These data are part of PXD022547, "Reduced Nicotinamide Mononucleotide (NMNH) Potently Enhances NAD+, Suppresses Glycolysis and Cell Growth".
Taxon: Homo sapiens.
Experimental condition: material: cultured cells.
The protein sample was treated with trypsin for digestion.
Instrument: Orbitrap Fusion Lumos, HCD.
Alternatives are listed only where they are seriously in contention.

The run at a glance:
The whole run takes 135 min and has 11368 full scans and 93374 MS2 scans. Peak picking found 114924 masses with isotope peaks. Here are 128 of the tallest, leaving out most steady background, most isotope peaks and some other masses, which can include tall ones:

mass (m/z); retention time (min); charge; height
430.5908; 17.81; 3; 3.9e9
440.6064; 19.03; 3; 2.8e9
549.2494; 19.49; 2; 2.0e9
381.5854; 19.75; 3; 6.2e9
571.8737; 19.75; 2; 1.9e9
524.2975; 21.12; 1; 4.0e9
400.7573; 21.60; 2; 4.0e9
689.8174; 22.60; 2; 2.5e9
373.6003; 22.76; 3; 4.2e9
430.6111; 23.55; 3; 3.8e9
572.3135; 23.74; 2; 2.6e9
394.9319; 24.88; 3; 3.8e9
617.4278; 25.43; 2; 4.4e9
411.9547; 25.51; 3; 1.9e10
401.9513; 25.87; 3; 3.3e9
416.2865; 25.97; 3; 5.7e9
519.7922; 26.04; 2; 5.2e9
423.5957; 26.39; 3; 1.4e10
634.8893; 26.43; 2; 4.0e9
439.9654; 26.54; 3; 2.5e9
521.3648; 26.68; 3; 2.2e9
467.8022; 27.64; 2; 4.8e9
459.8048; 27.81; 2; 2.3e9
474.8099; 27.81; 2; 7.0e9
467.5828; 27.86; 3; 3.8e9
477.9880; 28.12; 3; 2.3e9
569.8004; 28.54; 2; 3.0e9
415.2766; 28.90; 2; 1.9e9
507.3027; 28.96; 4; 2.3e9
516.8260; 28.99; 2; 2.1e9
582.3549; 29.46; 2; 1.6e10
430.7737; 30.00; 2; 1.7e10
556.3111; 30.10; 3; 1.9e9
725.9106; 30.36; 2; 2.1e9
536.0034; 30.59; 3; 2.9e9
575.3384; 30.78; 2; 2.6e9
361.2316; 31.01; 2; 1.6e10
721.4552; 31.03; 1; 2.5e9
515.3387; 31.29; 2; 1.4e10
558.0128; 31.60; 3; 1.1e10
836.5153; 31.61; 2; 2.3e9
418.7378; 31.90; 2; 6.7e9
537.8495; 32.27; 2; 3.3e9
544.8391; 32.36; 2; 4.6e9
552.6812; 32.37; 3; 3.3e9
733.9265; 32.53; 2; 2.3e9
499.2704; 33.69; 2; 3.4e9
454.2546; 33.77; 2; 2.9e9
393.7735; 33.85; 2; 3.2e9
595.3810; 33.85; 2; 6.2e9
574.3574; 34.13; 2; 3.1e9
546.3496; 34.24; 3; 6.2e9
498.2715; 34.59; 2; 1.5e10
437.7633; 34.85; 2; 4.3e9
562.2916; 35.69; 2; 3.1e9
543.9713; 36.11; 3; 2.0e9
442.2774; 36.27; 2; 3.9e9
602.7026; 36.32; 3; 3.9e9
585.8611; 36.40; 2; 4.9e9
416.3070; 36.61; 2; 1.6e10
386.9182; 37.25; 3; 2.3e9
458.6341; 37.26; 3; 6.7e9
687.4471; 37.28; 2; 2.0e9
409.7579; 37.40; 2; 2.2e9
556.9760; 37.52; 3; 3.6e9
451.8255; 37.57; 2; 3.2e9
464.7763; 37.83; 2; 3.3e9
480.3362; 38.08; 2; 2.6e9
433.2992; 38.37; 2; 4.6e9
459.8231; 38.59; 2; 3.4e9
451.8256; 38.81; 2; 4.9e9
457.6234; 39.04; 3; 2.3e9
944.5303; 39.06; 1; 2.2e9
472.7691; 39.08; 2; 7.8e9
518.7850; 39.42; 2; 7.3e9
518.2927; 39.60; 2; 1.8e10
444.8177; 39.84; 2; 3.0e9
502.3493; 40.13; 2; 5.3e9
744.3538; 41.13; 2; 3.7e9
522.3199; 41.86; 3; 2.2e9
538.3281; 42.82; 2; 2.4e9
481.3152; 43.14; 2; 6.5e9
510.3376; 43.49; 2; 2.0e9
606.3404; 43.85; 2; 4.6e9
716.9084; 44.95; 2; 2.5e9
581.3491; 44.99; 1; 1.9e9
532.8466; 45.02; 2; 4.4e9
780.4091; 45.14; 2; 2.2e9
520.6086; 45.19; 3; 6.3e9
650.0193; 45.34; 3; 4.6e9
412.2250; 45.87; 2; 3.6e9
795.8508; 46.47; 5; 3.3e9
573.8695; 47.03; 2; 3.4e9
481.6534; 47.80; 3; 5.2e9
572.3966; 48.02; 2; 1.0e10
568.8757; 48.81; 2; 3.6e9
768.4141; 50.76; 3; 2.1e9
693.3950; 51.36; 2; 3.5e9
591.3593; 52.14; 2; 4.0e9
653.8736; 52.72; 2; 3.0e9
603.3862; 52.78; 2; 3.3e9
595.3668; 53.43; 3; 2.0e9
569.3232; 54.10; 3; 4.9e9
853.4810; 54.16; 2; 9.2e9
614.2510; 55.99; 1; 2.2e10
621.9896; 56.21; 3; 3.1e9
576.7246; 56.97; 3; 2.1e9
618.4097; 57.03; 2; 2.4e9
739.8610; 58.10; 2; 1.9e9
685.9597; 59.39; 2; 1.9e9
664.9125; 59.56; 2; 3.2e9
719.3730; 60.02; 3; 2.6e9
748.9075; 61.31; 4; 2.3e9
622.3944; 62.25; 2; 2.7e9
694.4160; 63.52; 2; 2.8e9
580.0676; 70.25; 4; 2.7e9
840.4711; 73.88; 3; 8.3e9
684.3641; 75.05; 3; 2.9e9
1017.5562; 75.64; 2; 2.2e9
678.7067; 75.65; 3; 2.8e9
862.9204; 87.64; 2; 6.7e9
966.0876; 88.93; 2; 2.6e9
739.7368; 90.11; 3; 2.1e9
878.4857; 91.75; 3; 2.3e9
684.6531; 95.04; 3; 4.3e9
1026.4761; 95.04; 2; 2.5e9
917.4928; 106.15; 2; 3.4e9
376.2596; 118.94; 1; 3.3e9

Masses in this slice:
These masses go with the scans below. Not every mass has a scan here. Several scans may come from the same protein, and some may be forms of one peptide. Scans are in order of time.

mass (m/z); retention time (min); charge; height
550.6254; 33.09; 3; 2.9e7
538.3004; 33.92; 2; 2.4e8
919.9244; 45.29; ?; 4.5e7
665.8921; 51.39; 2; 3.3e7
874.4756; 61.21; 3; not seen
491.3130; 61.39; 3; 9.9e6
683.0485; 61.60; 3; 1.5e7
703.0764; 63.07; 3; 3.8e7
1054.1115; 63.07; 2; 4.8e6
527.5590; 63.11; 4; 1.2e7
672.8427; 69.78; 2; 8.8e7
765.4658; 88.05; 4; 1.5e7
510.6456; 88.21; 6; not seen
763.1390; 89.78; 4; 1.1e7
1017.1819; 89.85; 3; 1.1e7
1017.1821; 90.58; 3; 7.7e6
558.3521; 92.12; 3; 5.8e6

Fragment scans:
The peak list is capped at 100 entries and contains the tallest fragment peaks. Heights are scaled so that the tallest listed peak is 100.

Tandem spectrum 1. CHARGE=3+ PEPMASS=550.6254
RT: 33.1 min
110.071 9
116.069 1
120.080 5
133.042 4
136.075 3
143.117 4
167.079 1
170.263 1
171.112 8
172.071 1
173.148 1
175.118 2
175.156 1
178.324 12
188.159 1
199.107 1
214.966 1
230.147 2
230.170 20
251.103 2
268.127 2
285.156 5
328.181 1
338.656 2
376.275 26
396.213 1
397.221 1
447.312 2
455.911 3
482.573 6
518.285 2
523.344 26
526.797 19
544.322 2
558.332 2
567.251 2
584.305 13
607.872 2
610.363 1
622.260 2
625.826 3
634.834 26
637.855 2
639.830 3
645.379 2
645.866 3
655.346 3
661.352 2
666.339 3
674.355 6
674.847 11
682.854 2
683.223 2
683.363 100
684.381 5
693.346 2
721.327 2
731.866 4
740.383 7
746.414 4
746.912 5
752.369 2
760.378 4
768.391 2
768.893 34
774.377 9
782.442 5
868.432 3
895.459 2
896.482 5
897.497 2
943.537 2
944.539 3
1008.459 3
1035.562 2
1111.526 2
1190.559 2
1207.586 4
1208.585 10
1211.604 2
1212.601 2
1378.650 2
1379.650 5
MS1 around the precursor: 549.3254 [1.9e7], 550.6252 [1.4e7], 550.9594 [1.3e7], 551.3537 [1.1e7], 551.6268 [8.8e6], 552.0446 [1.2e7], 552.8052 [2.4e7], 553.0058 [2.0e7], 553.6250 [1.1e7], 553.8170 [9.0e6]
Peak annotations:
- 768.89: y11²⁺
- 523.34: y2
- 376.28: y1
- 634.83: y8²⁺
- 230.17: whole tag
- 526.80: y6²⁺
- 584.31: y7²⁺
- 674.85: y9-NH3²⁺
- 171.11: b2
- 740.38: y10²⁺
- 674.36: y9-H2O²⁺
- 285.16: b3
- 896.48: y5
- 782.44: y4
- 120.08: immonium F
- 760.38: y11-NH3²⁺
- 731.87: y10-NH3²⁺
- 133.04: immonium C(cam)
- 143.12: a2
- 625.83: y8-H2O²⁺
- 455.91: y9³⁺
- 868.43: b8
- 268.13: b3-NH3
- 518.29: y6-NH3²⁺
- 1035.56: y6-NH3
- 172.07: int GN
- 199.11: int PT
Rank 1: LGNPTDRNVC[Carbamidomethyl]FK[TMT6plex]
Confidence: secure
Next best: none close
From: Vesicle-associated membrane protein-associated protein B/C (VAPB, O95292)

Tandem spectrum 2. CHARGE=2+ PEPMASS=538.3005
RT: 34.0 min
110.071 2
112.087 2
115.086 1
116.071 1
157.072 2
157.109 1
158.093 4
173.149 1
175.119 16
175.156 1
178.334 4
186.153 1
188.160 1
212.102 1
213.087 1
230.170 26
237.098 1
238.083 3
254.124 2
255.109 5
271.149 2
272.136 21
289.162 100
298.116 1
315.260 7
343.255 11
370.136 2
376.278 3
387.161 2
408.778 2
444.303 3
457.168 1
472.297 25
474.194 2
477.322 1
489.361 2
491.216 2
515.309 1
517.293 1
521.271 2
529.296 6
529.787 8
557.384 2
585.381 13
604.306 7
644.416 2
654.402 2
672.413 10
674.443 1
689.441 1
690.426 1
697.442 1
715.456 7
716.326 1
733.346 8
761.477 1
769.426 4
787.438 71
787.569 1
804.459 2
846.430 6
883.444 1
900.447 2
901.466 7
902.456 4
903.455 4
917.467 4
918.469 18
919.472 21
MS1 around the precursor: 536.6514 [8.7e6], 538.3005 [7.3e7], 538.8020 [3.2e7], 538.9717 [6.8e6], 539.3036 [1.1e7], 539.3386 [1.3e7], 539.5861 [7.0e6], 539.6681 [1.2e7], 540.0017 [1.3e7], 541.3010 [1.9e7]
Peak annotations:
- 289.16: y2
- 787.44: b5
- 230.17: whole tag
- 472.30: b2
- 272.14: y2-NH3
- 175.12: y1
- 585.38: b3
- 343.26: b1
- 672.41: b4
- 733.35: y6
- 529.79: prec-NH3²⁺
- 315.26: a1
- 604.31: y5
- 529.30: prec-H2O²⁺
- 158.09: y1-NH3
- 769.43: b5-H2O
- 444.30: a2
- 557.38: a3
- 644.42: a4
- 654.40: b4-H2O
- 271.15: y2-H2O
- 112.09: immonium R-NH3
- 491.22: y4
- 387.16: y3-NH3
- 474.19: y4-NH3
- 716.33: y6-NH3
- 157.11: y1-H2O
Rank 1: [TMT6plex]-LELSDNR
Confidence: secure
Next best: none close
From: Acidic leucine-rich nuclear phosphoprotein 32 family member A (ANP32A, P39687)

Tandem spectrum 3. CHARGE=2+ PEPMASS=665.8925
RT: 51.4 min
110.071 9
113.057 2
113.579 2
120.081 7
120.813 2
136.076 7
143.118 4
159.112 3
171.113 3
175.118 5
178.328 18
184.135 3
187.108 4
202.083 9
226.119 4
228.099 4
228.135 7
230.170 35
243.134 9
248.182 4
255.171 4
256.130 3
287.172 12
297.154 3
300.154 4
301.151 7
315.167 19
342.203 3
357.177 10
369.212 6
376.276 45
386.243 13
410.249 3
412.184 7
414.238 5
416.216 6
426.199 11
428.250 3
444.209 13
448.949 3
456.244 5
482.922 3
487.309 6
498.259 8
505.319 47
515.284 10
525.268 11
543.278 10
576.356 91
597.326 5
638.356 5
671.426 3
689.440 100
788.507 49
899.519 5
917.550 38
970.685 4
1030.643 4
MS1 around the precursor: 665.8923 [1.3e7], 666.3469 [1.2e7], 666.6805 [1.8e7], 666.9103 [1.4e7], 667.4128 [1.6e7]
Peak annotations:
- 689.44: y4
- 576.36: y3
- 788.51: y5
- 505.32: y2
- 376.28: y1
- 917.55: y6
- 230.17: whole tag
- 315.17: int SGGL
- 386.24: y5-NH3²⁺
- 525.27: b6-H2O
- 543.28: b6
- 515.28: a6
- 357.18: int GGLE
- 243.13: int LE
- 202.08: int SGG
- 301.15: b4
- 228.14: int GGL
- 487.31: y2-H2O
- 414.24: b5
- 300.15: int GLE
- 187.11: b2
- 226.12: b3-H2O
- 1030.64: y7
- 143.12: int GL-CO
- 671.43: y4-H2O
- 342.20: int LEV
- 171.11: int GL
- 159.11: a2
Rank 1: VSGGLEVLAEK[TMT6plex]
Confidence: secure
Next best: none close
From: Acidic leucine-rich nuclear phosphoprotein 32 family member A (ANP32A, P39687) (or a close relative)

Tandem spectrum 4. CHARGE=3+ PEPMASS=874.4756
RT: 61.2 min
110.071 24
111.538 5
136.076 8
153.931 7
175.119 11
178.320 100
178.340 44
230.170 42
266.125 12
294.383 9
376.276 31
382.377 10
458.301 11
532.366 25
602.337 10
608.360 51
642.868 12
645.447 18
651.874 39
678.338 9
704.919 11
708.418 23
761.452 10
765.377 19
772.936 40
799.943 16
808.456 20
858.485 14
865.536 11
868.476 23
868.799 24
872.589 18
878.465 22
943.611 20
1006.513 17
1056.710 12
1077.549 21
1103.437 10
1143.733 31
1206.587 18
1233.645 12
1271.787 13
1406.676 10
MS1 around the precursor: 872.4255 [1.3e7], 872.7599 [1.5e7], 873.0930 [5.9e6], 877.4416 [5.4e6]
Peak annotations:
- 608.36: b7²⁺
- 230.17: whole tag
- 772.94: b10²⁺
- 651.87: b8²⁺
- 868.80: prec-NH3³⁺
- 868.48: prec-H2O³⁺
- 708.42: b9²⁺
- 878.47: y8
- 1077.55: y10
- 808.46: b11²⁺
- 765.38: y7
- 1206.59: y11
- 1006.51: y9
- 799.94: b11-NH3²⁺
- 642.87: b8-H2O²⁺
- 175.12: y1
- 458.30: b4²⁺
- 678.34: y6
Rank 1: [TMT6plex]-VK[TMT6plex]TQGQDSLEAQLSSLESSR
Confidence: secure
Next best: none close
From: Histone-lysine N-methyltransferase 2A (KMT2A, Q03164)

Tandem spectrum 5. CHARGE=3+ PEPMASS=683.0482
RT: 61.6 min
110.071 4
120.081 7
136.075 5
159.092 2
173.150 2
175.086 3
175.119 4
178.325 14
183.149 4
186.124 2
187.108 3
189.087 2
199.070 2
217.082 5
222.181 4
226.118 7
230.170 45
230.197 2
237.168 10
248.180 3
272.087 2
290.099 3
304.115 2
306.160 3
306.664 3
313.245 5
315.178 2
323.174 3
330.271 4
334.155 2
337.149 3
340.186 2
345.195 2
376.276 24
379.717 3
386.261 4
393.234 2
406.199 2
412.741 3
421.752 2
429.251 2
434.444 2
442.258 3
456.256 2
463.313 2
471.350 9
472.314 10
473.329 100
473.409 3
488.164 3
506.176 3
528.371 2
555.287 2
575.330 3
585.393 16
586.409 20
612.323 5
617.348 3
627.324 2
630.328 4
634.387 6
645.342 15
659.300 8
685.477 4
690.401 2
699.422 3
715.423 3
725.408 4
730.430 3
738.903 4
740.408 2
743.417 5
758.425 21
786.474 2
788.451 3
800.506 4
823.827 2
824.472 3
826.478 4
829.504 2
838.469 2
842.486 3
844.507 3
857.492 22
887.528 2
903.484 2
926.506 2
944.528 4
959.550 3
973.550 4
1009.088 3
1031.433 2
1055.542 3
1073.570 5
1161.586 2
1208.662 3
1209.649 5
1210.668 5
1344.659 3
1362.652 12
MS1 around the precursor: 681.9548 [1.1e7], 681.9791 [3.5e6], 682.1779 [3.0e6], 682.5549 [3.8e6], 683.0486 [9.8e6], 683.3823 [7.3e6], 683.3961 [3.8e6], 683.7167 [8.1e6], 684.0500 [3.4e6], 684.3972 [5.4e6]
Peak annotations: no assignments
Rank 1: no reliable match

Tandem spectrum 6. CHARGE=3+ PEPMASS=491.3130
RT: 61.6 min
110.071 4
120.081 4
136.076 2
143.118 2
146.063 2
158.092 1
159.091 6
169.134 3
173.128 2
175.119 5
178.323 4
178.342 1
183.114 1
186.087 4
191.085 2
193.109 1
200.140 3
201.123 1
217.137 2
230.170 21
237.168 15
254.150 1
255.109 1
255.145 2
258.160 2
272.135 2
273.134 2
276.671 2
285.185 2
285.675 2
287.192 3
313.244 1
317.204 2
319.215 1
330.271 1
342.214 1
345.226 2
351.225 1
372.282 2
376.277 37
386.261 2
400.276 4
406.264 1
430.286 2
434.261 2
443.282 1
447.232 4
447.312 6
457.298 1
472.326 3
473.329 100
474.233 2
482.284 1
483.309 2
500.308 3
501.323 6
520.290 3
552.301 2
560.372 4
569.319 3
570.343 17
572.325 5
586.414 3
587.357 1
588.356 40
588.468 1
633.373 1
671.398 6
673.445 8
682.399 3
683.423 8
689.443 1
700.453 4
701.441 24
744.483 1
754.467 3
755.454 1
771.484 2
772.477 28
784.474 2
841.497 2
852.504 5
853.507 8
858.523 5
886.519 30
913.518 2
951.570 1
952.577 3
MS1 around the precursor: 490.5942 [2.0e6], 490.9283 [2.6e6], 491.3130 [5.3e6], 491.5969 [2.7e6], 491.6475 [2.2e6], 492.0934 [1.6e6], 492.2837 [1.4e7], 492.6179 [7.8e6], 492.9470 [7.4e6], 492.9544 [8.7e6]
Peak annotations:
- 473.33: y2
- 588.36: b4
- 376.28: y1
- 886.52: b7
- 772.48: b6
- 701.44: b5
- 230.17: whole tag
- 570.34: b4-H2O
- 237.17: y2²⁺
- 683.42: b5-H2O
- 673.45: a5
- 501.32: b3
- 858.52: a7
- 700.45: y4
- 400.28: b2
- 186.09: int AN
- 754.47: b6-H2O
- 586.41: y3
- 287.19: b1
- 483.31: b3-H2O
- 372.28: a2
- 173.13: int SI-CO
- 744.48: a6
- 201.12: int SI
- 183.11: int SI-H2O
- 158.09: int AN-CO
Rank 1: [TMT6plex]-GLTSIANLPK[TMT6plex]
Confidence: secure
Next best: none close
From: Acidic leucine-rich nuclear phosphoprotein 32 family member A (ANP32A, P39687) (or a close relative)

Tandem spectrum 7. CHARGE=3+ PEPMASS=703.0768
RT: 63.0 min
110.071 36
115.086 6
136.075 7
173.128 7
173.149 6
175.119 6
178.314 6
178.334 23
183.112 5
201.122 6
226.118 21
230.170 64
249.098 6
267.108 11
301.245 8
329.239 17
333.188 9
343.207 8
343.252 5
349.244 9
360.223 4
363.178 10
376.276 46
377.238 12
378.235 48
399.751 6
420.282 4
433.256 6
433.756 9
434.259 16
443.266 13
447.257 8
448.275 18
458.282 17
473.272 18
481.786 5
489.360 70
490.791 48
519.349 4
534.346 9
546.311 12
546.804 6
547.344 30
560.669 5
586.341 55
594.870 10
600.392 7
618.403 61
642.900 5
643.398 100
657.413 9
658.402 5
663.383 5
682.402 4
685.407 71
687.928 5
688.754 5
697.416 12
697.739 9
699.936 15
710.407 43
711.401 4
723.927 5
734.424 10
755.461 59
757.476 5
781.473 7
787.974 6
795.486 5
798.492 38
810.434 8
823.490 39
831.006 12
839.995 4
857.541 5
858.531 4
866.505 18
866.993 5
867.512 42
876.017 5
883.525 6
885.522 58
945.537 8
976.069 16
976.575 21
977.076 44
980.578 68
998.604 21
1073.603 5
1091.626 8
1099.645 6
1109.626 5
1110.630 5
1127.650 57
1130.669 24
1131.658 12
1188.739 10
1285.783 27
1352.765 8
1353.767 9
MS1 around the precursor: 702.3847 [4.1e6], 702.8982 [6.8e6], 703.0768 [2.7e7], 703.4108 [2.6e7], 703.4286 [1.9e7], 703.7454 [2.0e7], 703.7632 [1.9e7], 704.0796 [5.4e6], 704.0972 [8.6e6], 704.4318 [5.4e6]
Peak annotations:
- 685.41: b4
- 489.36: y2
- 980.58: y6
- 230.17: whole tag
- 618.40: y3
- 755.46: y4
- 885.52: b6
- 1127.65: b8
- 586.34: b3
- 490.79: y6²⁺
- 378.24: y4²⁺
- 376.28: y1
- 867.51: b6-H2O
- 798.49: b5
- 110.07: immonium H
- 226.12: int PQ
- 998.60: b7
- 458.28: b2
- 329.24: b1
- 546.31: y7-H2O²⁺
- 267.11: int HE
- 363.18: int PQH
- 1353.77: b10 isotope
- 657.41: a4
- 1352.77: b10
- 301.25: a1
- 173.13: int LS-CO
- 781.47: b5-NH3
- 600.39: y3-H2O
- 249.10: int HE-H2O
- 433.26: y5-H2O²⁺
- 883.53: y5
- 201.12: int LS
- 1110.63: b8-NH3
- 183.11: int LS-H2O
- 1109.63: y7
- 481.79: y6-H2O²⁺
Rank 1: [TMT6plex]-VEQVLSLEPQHELK[TMT6plex]
Confidence: secure
Next best: none close
From: Vesicle-associated membrane protein-associated protein B/C (VAPB, O95292)
Likely also present: [TMT6plex]-FAVYLPPK[TMT6plex]AETGK[TMT6plex]/3 at m/z 703.43, with b2 448.28, y3 534.35, b3 547.34, y4 663.38, b4 710.41, y5 734.42, b5 823.49, y7 1188.74, y8 1285.78

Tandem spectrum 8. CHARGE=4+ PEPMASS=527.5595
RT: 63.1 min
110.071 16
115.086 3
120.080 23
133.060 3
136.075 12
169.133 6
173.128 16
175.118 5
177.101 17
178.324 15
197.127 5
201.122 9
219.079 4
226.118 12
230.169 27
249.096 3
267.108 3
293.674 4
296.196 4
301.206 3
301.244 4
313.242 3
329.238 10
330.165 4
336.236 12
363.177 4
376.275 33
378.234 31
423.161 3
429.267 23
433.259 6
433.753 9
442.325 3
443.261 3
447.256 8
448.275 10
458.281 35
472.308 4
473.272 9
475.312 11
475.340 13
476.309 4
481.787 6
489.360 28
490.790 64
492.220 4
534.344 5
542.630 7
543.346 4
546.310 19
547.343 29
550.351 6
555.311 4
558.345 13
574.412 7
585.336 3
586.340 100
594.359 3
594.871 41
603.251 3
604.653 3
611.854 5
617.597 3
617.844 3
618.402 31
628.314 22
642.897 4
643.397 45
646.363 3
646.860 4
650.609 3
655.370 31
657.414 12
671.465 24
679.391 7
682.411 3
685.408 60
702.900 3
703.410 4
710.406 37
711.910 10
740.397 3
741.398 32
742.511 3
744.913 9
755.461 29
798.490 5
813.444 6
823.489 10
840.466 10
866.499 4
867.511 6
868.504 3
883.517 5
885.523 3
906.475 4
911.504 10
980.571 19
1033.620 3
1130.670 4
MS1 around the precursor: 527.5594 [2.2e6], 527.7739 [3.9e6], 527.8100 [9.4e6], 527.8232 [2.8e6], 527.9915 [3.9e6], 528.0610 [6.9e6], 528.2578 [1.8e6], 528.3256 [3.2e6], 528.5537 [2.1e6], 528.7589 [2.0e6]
The same neutral mass as scan 7, at another charge and at about the same time. The peaks in common include scan 7's y1, y2, y3, y4, y4²⁺, y5, y6 and y6²⁺.
Peak annotations:
- 586.34: b3
- 490.79: y6²⁺
- 685.41: b4
- 458.28: b2
- 376.28: y1
- 378.23: y4²⁺
- 655.37: y9²⁺
- 618.40: y3
- 755.46: y4
- 489.36: y2
- 230.17: whole tag
- 980.57: y6
- 546.31: y7-H2O²⁺
- 173.13: int LS-CO
- 110.07: immonium H
- 558.35: a3
- 657.41: a4
- 226.12: int PQ
- 329.24: b1
- 711.91: y10²⁺
- 201.12: int LS
- 433.75: y5-NH3²⁺
- 867.51: b6-H2O
- 433.26: y5-H2O²⁺
- 481.79: y6-H2O²⁺
- 798.49: b5
- 611.85: y8²⁺
- 883.52: y5
- 330.17: int SLE
- 555.31: y7²⁺
- 301.24: a1
- 363.18: int PQH
- 492.22: int EPQH
- 866.50: y5-NH3
- 646.86: y9-NH3²⁺
- 702.90: y10-H2O²⁺
- 267.11: int HE
- 646.36: y9-H2O²⁺
- 885.52: b6
- 868.50: b6-NH3
- 249.10: int HE-H2O
Rank 1: [TMT6plex]-VEQVLSLEPQHELK[TMT6plex]
Confidence: secure
Next best: none close
From: Vesicle-associated membrane protein-associated protein B/C (VAPB, O95292)

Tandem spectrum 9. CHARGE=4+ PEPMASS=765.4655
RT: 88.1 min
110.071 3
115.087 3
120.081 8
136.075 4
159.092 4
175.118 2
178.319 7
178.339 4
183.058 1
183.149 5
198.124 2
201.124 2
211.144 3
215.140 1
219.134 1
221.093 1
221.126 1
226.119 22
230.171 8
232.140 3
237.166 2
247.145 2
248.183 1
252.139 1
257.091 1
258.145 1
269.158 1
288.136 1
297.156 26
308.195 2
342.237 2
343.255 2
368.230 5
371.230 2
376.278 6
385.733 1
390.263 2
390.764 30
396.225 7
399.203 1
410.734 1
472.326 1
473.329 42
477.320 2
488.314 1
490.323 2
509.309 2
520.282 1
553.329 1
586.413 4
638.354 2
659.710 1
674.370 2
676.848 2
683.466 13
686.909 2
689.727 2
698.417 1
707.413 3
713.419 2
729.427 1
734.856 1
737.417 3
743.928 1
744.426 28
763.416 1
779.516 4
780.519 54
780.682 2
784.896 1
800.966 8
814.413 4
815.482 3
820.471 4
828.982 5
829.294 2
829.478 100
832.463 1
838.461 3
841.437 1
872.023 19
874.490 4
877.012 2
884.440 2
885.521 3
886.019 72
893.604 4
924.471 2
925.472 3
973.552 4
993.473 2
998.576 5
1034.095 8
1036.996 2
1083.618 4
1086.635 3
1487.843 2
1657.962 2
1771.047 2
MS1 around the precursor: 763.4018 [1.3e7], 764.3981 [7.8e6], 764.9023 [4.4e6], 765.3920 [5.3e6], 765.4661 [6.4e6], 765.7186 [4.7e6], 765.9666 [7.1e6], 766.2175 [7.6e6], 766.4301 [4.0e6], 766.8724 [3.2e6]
Peak annotations:
- 829.48: b13²⁺
- 886.02: b14²⁺
- 780.52: y5
- 473.33: y2
- 390.76: y5²⁺
- 744.43: b11²⁺
- 297.16: int PQA
- 226.12: int PQ
- 683.47: y4
- 120.08: immonium F
- 230.17: whole tag
- 1034.10: b17²⁺
- 800.97: b12²⁺
- 396.23: int GIPQ
- 376.28: y1
- 183.15: int PL-CO
- 998.58: b16²⁺
- 586.41: y3
- 820.47: b13-H2O²⁺
- 893.60: y6
- 211.14: int PL
- 686.91: b10²⁺
- 689.73: b17³⁺
- 308.20: int LPP
- 877.01: b14-H2O²⁺
- 198.12: int PQ-CO
- 237.17: y2²⁺
- 1771.05: b14
- 1487.84: b11
- 509.31: int PQAVL
- 1657.96: b13
- 342.24: y4²⁺
- 201.12: b2
Rank 1: SLK[TMT6plex]RPLEATFDLGIPQAVLPPLPK[TMT6plex]
Confidence: secure
Next best: none close
From: Muscleblind-like protein 1 (MBNL1, Q9NR56)

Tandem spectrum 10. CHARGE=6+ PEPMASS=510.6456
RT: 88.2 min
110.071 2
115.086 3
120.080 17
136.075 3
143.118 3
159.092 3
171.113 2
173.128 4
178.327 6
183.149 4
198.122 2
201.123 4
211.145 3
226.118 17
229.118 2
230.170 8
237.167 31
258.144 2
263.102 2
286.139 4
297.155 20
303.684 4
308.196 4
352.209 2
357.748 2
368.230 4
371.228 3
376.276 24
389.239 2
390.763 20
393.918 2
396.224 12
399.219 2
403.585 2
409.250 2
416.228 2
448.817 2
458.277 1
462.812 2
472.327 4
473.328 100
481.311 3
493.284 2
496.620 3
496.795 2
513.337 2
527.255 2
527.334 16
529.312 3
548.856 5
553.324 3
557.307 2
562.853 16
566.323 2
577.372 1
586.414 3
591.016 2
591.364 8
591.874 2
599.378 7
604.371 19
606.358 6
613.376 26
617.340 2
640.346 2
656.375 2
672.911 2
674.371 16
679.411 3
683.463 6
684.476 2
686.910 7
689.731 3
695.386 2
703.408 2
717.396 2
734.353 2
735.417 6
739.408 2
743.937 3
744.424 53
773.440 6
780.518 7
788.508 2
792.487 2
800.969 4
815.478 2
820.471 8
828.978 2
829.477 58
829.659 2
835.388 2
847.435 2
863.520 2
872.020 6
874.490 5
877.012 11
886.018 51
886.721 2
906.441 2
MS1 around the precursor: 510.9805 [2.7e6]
Same neutral mass as scan 9, in a different charge state and at about the same time. Shared peaks include scan 9's b17³⁺, y1, y2, y2²⁺, y3, y4, y5 and y5²⁺.
Peak annotations:
- 473.33: y2
- 829.48: b13²⁺
- 744.42: b11²⁺
- 886.02: b14²⁺
- 237.17: y2²⁺
- 613.38: b9²⁺
- 376.28: y1
- 297.16: int PQA
- 390.76: y5²⁺
- 604.37: b9-H2O²⁺
- 120.08: immonium F
- 226.12: int PQ
- 562.85: b8²⁺
- 527.33: b7²⁺
- 396.22: int GIPQ
- 877.01: b14-H2O²⁺
- 820.47: b13-H2O²⁺
- 230.17: whole tag
- 686.91: b10²⁺
- 780.52: y5
- 683.46: y4
- 735.42: b11-H2O²⁺
- 606.36: int PQAVLP
- 173.13: a2
- 800.97: b12²⁺
- 308.20: int LPP
- 286.14: int DLG
- 201.12: b2
- 183.15: int PL-CO
- 689.73: b17³⁺
- 586.41: y3
- 143.12: int LG-CO
- 553.32: b13³⁺
- 211.15: int PL
- 496.62: b11³⁺
- 357.75: b4²⁺
- 263.10: int FD
- 229.12: int DL
- 462.81: b6²⁺
- 198.12: int PQ-CO
- 409.25: b9³⁺
- 591.02: b14³⁺
- 171.11: int LG
- 458.28: b10³⁺
Rank 1: SLK[TMT6plex]RPLEATFDLGIPQAVLPPLPK[TMT6plex]
Confidence: secure
Next best: none close
From: Muscleblind-like protein 1 (MBNL1, Q9NR56)

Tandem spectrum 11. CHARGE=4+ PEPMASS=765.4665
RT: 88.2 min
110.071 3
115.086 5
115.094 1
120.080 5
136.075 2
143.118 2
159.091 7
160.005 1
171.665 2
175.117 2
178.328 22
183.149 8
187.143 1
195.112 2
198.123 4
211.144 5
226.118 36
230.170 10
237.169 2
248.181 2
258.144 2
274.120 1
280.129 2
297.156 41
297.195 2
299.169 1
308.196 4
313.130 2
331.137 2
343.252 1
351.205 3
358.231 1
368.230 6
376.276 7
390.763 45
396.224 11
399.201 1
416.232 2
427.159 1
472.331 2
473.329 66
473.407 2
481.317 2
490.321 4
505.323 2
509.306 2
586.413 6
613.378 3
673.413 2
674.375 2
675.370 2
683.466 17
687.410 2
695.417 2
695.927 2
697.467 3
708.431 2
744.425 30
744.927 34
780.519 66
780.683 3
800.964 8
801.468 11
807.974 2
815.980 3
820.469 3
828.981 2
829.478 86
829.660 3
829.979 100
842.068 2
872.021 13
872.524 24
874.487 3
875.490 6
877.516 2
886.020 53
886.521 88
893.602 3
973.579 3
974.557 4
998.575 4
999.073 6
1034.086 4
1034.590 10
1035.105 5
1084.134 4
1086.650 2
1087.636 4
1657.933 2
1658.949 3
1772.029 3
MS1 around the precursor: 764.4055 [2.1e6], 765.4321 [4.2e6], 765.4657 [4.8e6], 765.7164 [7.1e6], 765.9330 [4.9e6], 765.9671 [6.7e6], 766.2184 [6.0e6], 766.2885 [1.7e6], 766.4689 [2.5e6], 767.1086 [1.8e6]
Same precursor as scan 9 and at about the same time. Shared peaks include scan 9's y1, y2, y2²⁺, y3, y4, y5, y5²⁺ and y6.
Peak annotations:
- 829.98: b13²⁺ isotope
- 886.52: b14²⁺ isotope
- 829.48: b13²⁺
- 473.33: y2
- 780.52: y5
- 886.02: b14²⁺
- 390.76: y5²⁺
- 297.16: int PQA
- 226.12: int PQ
- 744.93: b11²⁺ isotope
- 744.43: b11²⁺
- 683.47: y4
- 396.22: int GIPQ
- 801.47: b12²⁺ isotope
- 1034.59: b17²⁺ isotope
- 230.17: whole tag
- 183.15: int PL-CO
- 800.96: b12²⁺
- 376.28: y1
- 586.41: y3
- 999.07: b16²⁺ isotope
- 120.08: immonium F
- 211.14: int PL
- 308.20: int LPP
- 1034.09: b17²⁺
- 998.58: b16²⁺
- 198.12: int PQ-CO
- 893.60: y6
- 613.38: b9²⁺
- 820.47: b13-H2O²⁺
- 237.17: y2²⁺
- 509.31: int PQAVL
- 195.11: int PP
- 299.17: int QAV
Rank 1: SLK[TMT6plex]RPLEATFDLGIPQAVLPPLPK[TMT6plex]
Confidence: secure
Next best: none close
From: Muscleblind-like protein 1 (MBNL1, Q9NR56)

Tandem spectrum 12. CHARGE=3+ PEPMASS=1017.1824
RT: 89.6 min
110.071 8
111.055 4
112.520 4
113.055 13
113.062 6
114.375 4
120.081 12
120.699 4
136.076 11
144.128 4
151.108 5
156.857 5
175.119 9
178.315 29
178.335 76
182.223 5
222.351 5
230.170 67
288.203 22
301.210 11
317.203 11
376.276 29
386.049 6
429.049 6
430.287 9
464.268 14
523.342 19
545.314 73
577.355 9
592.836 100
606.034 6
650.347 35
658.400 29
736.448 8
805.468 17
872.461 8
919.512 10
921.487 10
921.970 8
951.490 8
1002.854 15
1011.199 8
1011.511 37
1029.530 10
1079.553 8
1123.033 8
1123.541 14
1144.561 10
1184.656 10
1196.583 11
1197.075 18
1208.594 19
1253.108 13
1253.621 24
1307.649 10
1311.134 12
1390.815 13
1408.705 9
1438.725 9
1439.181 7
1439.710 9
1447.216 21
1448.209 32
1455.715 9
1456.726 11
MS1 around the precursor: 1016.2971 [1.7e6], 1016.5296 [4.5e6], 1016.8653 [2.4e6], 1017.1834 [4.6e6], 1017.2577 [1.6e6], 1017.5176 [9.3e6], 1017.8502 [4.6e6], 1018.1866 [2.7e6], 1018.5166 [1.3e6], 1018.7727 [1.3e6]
Peak annotations:
- 592.84: y7²⁺
- 545.31: b3
- 230.17: whole tag
- 1011.51: prec-NH3³⁺
- 650.35: y8²⁺
- 376.28: y1
- 658.40: b4
- 1208.59: b8
- 523.34: y2
- 1197.08: y17²⁺ isotope
- 805.47: b5
- 1123.54: y16²⁺ isotope
- 1253.11: y18²⁺
- 120.08: immonium F
- 136.08: immonium Y
- 317.20: b1
- 1196.58: y17²⁺
- 1307.65: b9
- 919.51: b6
- 1184.66: y7
- 921.49: y13²⁺
- 1408.71: b10
- 430.29: b2
- 1123.03: y16²⁺
- 1011.20: prec-H2O³⁺
- 1079.55: b7
- 736.45: y4
Rank 1: [TMT6plex]-SLDLFNC[Carbamidomethyl]EVTNLN[Deamidated]DYRENVFK[TMT6plex]
Confidence: favoured
Next best: [TMT6plex]-SLDLFNC[Carbamidomethyl]EVTN[Deamidated]LNDYRENVFK[TMT6plex] - outside chance
Too few site-determining ions to place the modification firmly.
From: Acidic leucine-rich nuclear phosphoprotein 32 family member A (ANP32A, P39687)

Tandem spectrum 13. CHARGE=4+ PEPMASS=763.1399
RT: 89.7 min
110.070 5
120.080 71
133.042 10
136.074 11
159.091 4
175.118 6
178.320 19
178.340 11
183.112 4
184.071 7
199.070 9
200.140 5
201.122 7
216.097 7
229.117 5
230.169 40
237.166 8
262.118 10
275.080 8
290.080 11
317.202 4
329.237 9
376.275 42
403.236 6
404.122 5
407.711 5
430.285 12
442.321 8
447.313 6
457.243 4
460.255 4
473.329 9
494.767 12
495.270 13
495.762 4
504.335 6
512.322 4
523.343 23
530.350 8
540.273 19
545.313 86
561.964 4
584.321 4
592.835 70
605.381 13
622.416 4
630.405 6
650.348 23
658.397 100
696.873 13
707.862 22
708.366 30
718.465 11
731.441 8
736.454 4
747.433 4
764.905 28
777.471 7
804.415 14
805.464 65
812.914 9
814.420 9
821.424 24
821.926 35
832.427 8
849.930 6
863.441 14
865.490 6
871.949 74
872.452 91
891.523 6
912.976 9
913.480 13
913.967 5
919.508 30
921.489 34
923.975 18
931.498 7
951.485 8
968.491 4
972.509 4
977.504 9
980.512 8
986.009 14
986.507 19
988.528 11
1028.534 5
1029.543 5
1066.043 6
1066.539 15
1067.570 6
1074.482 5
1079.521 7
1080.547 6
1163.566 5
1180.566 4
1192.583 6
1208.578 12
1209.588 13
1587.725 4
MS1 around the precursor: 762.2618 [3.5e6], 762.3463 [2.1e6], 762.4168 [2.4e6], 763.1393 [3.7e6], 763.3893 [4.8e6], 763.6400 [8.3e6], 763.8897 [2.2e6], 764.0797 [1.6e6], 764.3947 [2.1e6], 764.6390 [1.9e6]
Peak annotations:
- 658.40: b4
- 872.45: y12²⁺ isotope
- 545.31: b3
- 871.95: y12²⁺
- 120.08: immonium F
- 592.84: y7²⁺
- 805.46: b5
- 376.28: y1
- 230.17: whole tag
- 821.93: y11²⁺ isotope
- 921.49: y13²⁺
- 919.51: b6
- 708.37: y9²⁺ isotope
- 821.42: y11²⁺
- 523.34: y2
- 650.35: y8²⁺
- 707.86: y9²⁺
- 986.51: y14²⁺ isotope
- 863.44: y12-NH3²⁺
- 986.01: y14²⁺
- 913.48: y13-NH3²⁺ isotope
- 1209.59: b8 isotope
- 605.38: y3-NH3
- 430.29: b2
- 1208.58: b8
- 136.07: immonium Y
- 290.08: int C[Carbamidomethyl]E
- 262.12: int FN
- 133.04: immonium C(cam)
- 912.98: y13-NH3²⁺
- 812.91: y11-NH3²⁺
- 275.08: int NC[Carbamidomethyl]
- 777.47: a5
- 201.12: int VT
- 216.10: int TN
- 865.49: y5
- 630.41: a4
- 404.12: int NC[Carbamidomethyl]E
- 229.12: int LD
- 183.11: int VT-H2O
- 736.45: y4
- 622.42: y3
- 317.20: b1
- 584.32: y7-NH3²⁺
Rank 1: [TMT6plex]-SLDLFNC[Carbamidomethyl]EVTNLN[Deamidated]DYRENVFK[TMT6plex]
Confidence: probable
Next best: none close
From: Acidic leucine-rich nuclear phosphoprotein 32 family member A (ANP32A, P39687)

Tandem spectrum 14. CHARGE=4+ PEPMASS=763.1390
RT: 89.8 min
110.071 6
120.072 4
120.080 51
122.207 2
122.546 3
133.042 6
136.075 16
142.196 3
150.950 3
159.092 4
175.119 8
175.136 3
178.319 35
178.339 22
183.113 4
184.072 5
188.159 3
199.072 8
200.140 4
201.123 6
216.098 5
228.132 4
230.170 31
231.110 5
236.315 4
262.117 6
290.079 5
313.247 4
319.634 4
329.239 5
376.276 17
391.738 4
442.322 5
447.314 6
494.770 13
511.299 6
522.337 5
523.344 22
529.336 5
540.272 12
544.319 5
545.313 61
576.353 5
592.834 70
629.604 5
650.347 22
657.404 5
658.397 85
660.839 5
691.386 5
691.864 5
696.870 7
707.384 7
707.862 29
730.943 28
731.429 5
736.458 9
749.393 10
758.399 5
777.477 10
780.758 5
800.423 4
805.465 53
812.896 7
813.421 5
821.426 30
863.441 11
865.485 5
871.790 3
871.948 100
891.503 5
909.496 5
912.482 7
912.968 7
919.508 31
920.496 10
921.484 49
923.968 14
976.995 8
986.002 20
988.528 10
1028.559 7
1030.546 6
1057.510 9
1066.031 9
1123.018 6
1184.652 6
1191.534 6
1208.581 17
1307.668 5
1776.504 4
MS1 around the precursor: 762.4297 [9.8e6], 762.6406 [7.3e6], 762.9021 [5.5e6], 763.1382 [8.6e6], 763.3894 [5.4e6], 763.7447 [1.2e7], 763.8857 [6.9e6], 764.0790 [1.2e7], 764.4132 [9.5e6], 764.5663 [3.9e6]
Same precursor as scan 13 and at about the same time. Shared peaks include scan 13's y4, y7²⁺, y8²⁺, y9²⁺, y11²⁺, y12²⁺, y13²⁺ and y14²⁺.
Peak annotations:
- 871.95: y12²⁺
- 658.40: b4
- 592.83: y7²⁺
- 545.31: b3
- 805.47: b5
- 120.08: immonium F
- 921.48: y13²⁺
- 919.51: b6
- 230.17: whole tag
- 821.43: y11²⁺
- 707.86: y9²⁺
- 523.34: y2
- 650.35: y8²⁺
- 986.00: y14²⁺
- 376.28: y1
- 1208.58: b8
- 136.08: immonium Y
- 863.44: y12-NH3²⁺
- 736.46: y4
- 1057.51: y15-NH3²⁺
- 977.00: y14-H2O²⁺
- 912.97: y13-NH3²⁺
- 912.48: y13-H2O²⁺
- 201.12: int VT
- 133.04: immonium C(cam)
- 1184.65: y7
- 262.12: int FN
- 511.30: y6²⁺
- 216.10: int TN
- 290.08: int C[Carbamidomethyl]E
- 228.13: int NL
- 183.11: int VT-H2O
- 200.14: int NL-CO
Rank 1: [TMT6plex]-SLDLFNC[Carbamidomethyl]EVTNLN[Deamidated]DYRENVFK[TMT6plex]
Confidence: probable
Next best: none close
From: Acidic leucine-rich nuclear phosphoprotein 32 family member A (ANP32A, P39687)

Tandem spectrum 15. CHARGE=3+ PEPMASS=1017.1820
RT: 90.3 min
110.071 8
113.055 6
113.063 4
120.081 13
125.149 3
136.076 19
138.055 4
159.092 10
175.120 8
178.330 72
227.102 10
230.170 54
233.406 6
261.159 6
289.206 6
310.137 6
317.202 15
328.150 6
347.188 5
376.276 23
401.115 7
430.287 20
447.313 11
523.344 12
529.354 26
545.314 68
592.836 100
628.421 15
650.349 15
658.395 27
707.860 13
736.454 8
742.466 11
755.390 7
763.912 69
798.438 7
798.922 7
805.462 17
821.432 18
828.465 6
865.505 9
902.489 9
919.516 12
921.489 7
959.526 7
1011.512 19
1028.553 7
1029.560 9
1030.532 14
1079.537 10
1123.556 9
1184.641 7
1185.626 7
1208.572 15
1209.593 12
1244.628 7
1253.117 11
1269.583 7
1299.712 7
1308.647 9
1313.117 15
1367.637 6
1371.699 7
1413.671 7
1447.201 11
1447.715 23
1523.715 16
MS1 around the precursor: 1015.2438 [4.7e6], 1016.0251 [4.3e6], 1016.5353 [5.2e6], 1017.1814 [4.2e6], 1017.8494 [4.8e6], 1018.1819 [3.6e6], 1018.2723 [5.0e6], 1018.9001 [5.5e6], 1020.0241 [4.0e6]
Same neutral mass as scan 14, at another charge. A modification may sit on another residue here, which would move the fragments between the two sites. Shared peaks include that scan's y1, y2, y4, y7, y7²⁺, y8²⁺, y11²⁺ and y13²⁺.
Peak annotations:
- 592.84: y7²⁺
- 763.91: y10²⁺
- 545.31: b3
- 230.17: whole tag
- 658.40: b4
- 376.28: y1
- 430.29: b2
- 136.08: immonium Y
- 1011.51: prec-NH3³⁺
- 821.43: y11²⁺
- 805.46: b5
- 1523.72: b11
- 317.20: b1
- 1208.57: b8
- 650.35: y8²⁺
- 120.08: immonium F
- 919.52: b6
- 523.34: y2
- 1253.12: y18²⁺
- 1079.54: b7
- 902.49: b6-NH3
- 865.51: y5
- 736.45: y4
- 921.49: y13²⁺
- 1184.64: y7
- 755.39: y10-NH3²⁺
- 1244.63: y18-NH3²⁺
- 1299.71: y8
- 261.16: int LF
- 289.21: a1
Rank 1: [TMT6plex]-SLDLFNC[Carbamidomethyl]EVTN[Deamidated]LNDYRENVFK[TMT6plex]
Confidence: favoured
Next best: [TMT6plex]-SLDLFNC[Carbamidomethyl]EVTNLN[Deamidated]DYRENVFK[TMT6plex] - outside chance
Too few site-determining ions to place the modification firmly.
From: Acidic leucine-rich nuclear phosphoprotein 32 family member A (ANP32A, P39687)

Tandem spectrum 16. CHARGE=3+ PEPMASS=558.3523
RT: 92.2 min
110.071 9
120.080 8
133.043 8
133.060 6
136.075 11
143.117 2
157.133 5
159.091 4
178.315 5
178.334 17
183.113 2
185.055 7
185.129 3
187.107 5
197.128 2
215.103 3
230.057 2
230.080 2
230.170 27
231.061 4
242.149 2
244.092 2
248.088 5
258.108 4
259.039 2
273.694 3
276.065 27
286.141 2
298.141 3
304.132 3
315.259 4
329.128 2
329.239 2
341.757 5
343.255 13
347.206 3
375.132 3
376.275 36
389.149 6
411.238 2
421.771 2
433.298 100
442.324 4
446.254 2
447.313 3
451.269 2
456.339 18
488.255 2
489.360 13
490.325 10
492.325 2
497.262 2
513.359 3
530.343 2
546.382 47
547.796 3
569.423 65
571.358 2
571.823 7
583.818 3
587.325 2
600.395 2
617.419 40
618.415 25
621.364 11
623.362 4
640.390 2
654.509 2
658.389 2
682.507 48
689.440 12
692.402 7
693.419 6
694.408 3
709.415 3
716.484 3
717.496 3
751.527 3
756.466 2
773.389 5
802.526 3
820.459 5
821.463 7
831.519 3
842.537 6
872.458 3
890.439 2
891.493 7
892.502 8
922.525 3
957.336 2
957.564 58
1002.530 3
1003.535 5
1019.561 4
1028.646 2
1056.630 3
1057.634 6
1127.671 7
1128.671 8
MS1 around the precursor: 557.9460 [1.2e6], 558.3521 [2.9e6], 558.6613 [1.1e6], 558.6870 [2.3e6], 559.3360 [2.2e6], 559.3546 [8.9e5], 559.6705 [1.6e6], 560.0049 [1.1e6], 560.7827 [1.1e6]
Peak annotations:
- 433.30: y2
- 569.42: b3
- 957.56: b6
- 682.51: b4
- 546.38: y3
- 617.42: y4
- 376.28: y1
- 230.17: whole tag
- 276.07: int C[Carbamidomethyl]D
- 456.34: b2
- 343.26: b1
- 1128.67: b8 isotope
- 133.04: immonium C(cam)
- 1127.67: b8
- 389.15: int IC[Carbamidomethyl]D
- 842.54: b5
- 187.11: int DV-CO
- 157.13: int AL-CO
- 315.26: a1
- 1056.63: b7
- 185.13: int AL
- 375.13: int C[Carbamidomethyl]DV
- 215.10: int DV
- 716.48: y5
- 273.69: y3²⁺
- 831.52: y6
- 286.14: int DVA
- 242.15: int ALG
- 654.51: a4
- 600.40: y4-NH3
Rank 1: [TMT6plex]-LLLIC[Carbamidomethyl]DVALGK[TMT6plex]
Confidence: secure
Next best: none close
From: Protein mono-ADP-ribosyltransferase PARP4 (PARP4, Q9UKK3)

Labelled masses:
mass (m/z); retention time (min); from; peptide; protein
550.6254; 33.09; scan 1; LGNPTDRNVC[Carbamidomethyl]FK[TMT6plex]; VAPB
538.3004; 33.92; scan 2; [TMT6plex]-LELSDNR; ANP32A
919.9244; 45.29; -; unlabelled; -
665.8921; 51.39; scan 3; VSGGLEVLAEK[TMT6plex]; ANP32A (or a close relative)
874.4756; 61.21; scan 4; [TMT6plex]-VK[TMT6plex]TQGQDSLEAQLSSLESSR; KMT2A
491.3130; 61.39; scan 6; [TMT6plex]-GLTSIANLPK[TMT6plex]; ANP32A (or a close relative)
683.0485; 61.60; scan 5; unlabelled; -
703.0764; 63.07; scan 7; [TMT6plex]-VEQVLSLEPQHELK[TMT6plex]; VAPB
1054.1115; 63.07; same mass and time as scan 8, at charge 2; [TMT6plex]-VEQVLSLEPQHELK[TMT6plex]; VAPB
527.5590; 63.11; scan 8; [TMT6plex]-VEQVLSLEPQHELK[TMT6plex]; VAPB
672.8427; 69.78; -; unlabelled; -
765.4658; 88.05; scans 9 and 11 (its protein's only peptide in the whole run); SLK[TMT6plex]RPLEATFDLGIPQAVLPPLPK[TMT6plex]; MBNL1 (rests on one peptide)
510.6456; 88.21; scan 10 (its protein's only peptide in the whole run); SLK[TMT6plex]RPLEATFDLGIPQAVLPPLPK[TMT6plex]; MBNL1 (rests on one peptide)
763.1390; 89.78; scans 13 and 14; [TMT6plex]-SLDLFNC[Carbamidomethyl]EVTNLN[Deamidated]DYRENVFK[TMT6plex]; ANP32A
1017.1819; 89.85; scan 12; [TMT6plex]-SLDLFNC[Carbamidomethyl]EVTNLN[Deamidated]DYRENVFK[TMT6plex] (site uncertain); ANP32A
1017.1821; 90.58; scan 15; [TMT6plex]-SLDLFNC[Carbamidomethyl]EVTN[Deamidated]LNDYRENVFK[TMT6plex] (site uncertain); ANP32A
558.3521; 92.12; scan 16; [TMT6plex]-LLLIC[Carbamidomethyl]DVALGK[TMT6plex]; PARP4

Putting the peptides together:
- Scans 1, 7 and 8: 2 peptides of Vesicle-associated membrane protein-associated protein B/C (VAPB, O95292). These scans cover residues 4-17 and 32-43 of its 243 residues.
- Scans 2, 3, 6, 12, 13, 14 and 15: 4 peptides of Acidic leucine-rich nuclear phosphoprotein 32 family member A (ANP32A, P39687). These scans cover residues 53-62, 69-86 and 117-137 of its 249 residues. 2 of the peptides could also come from a close relative.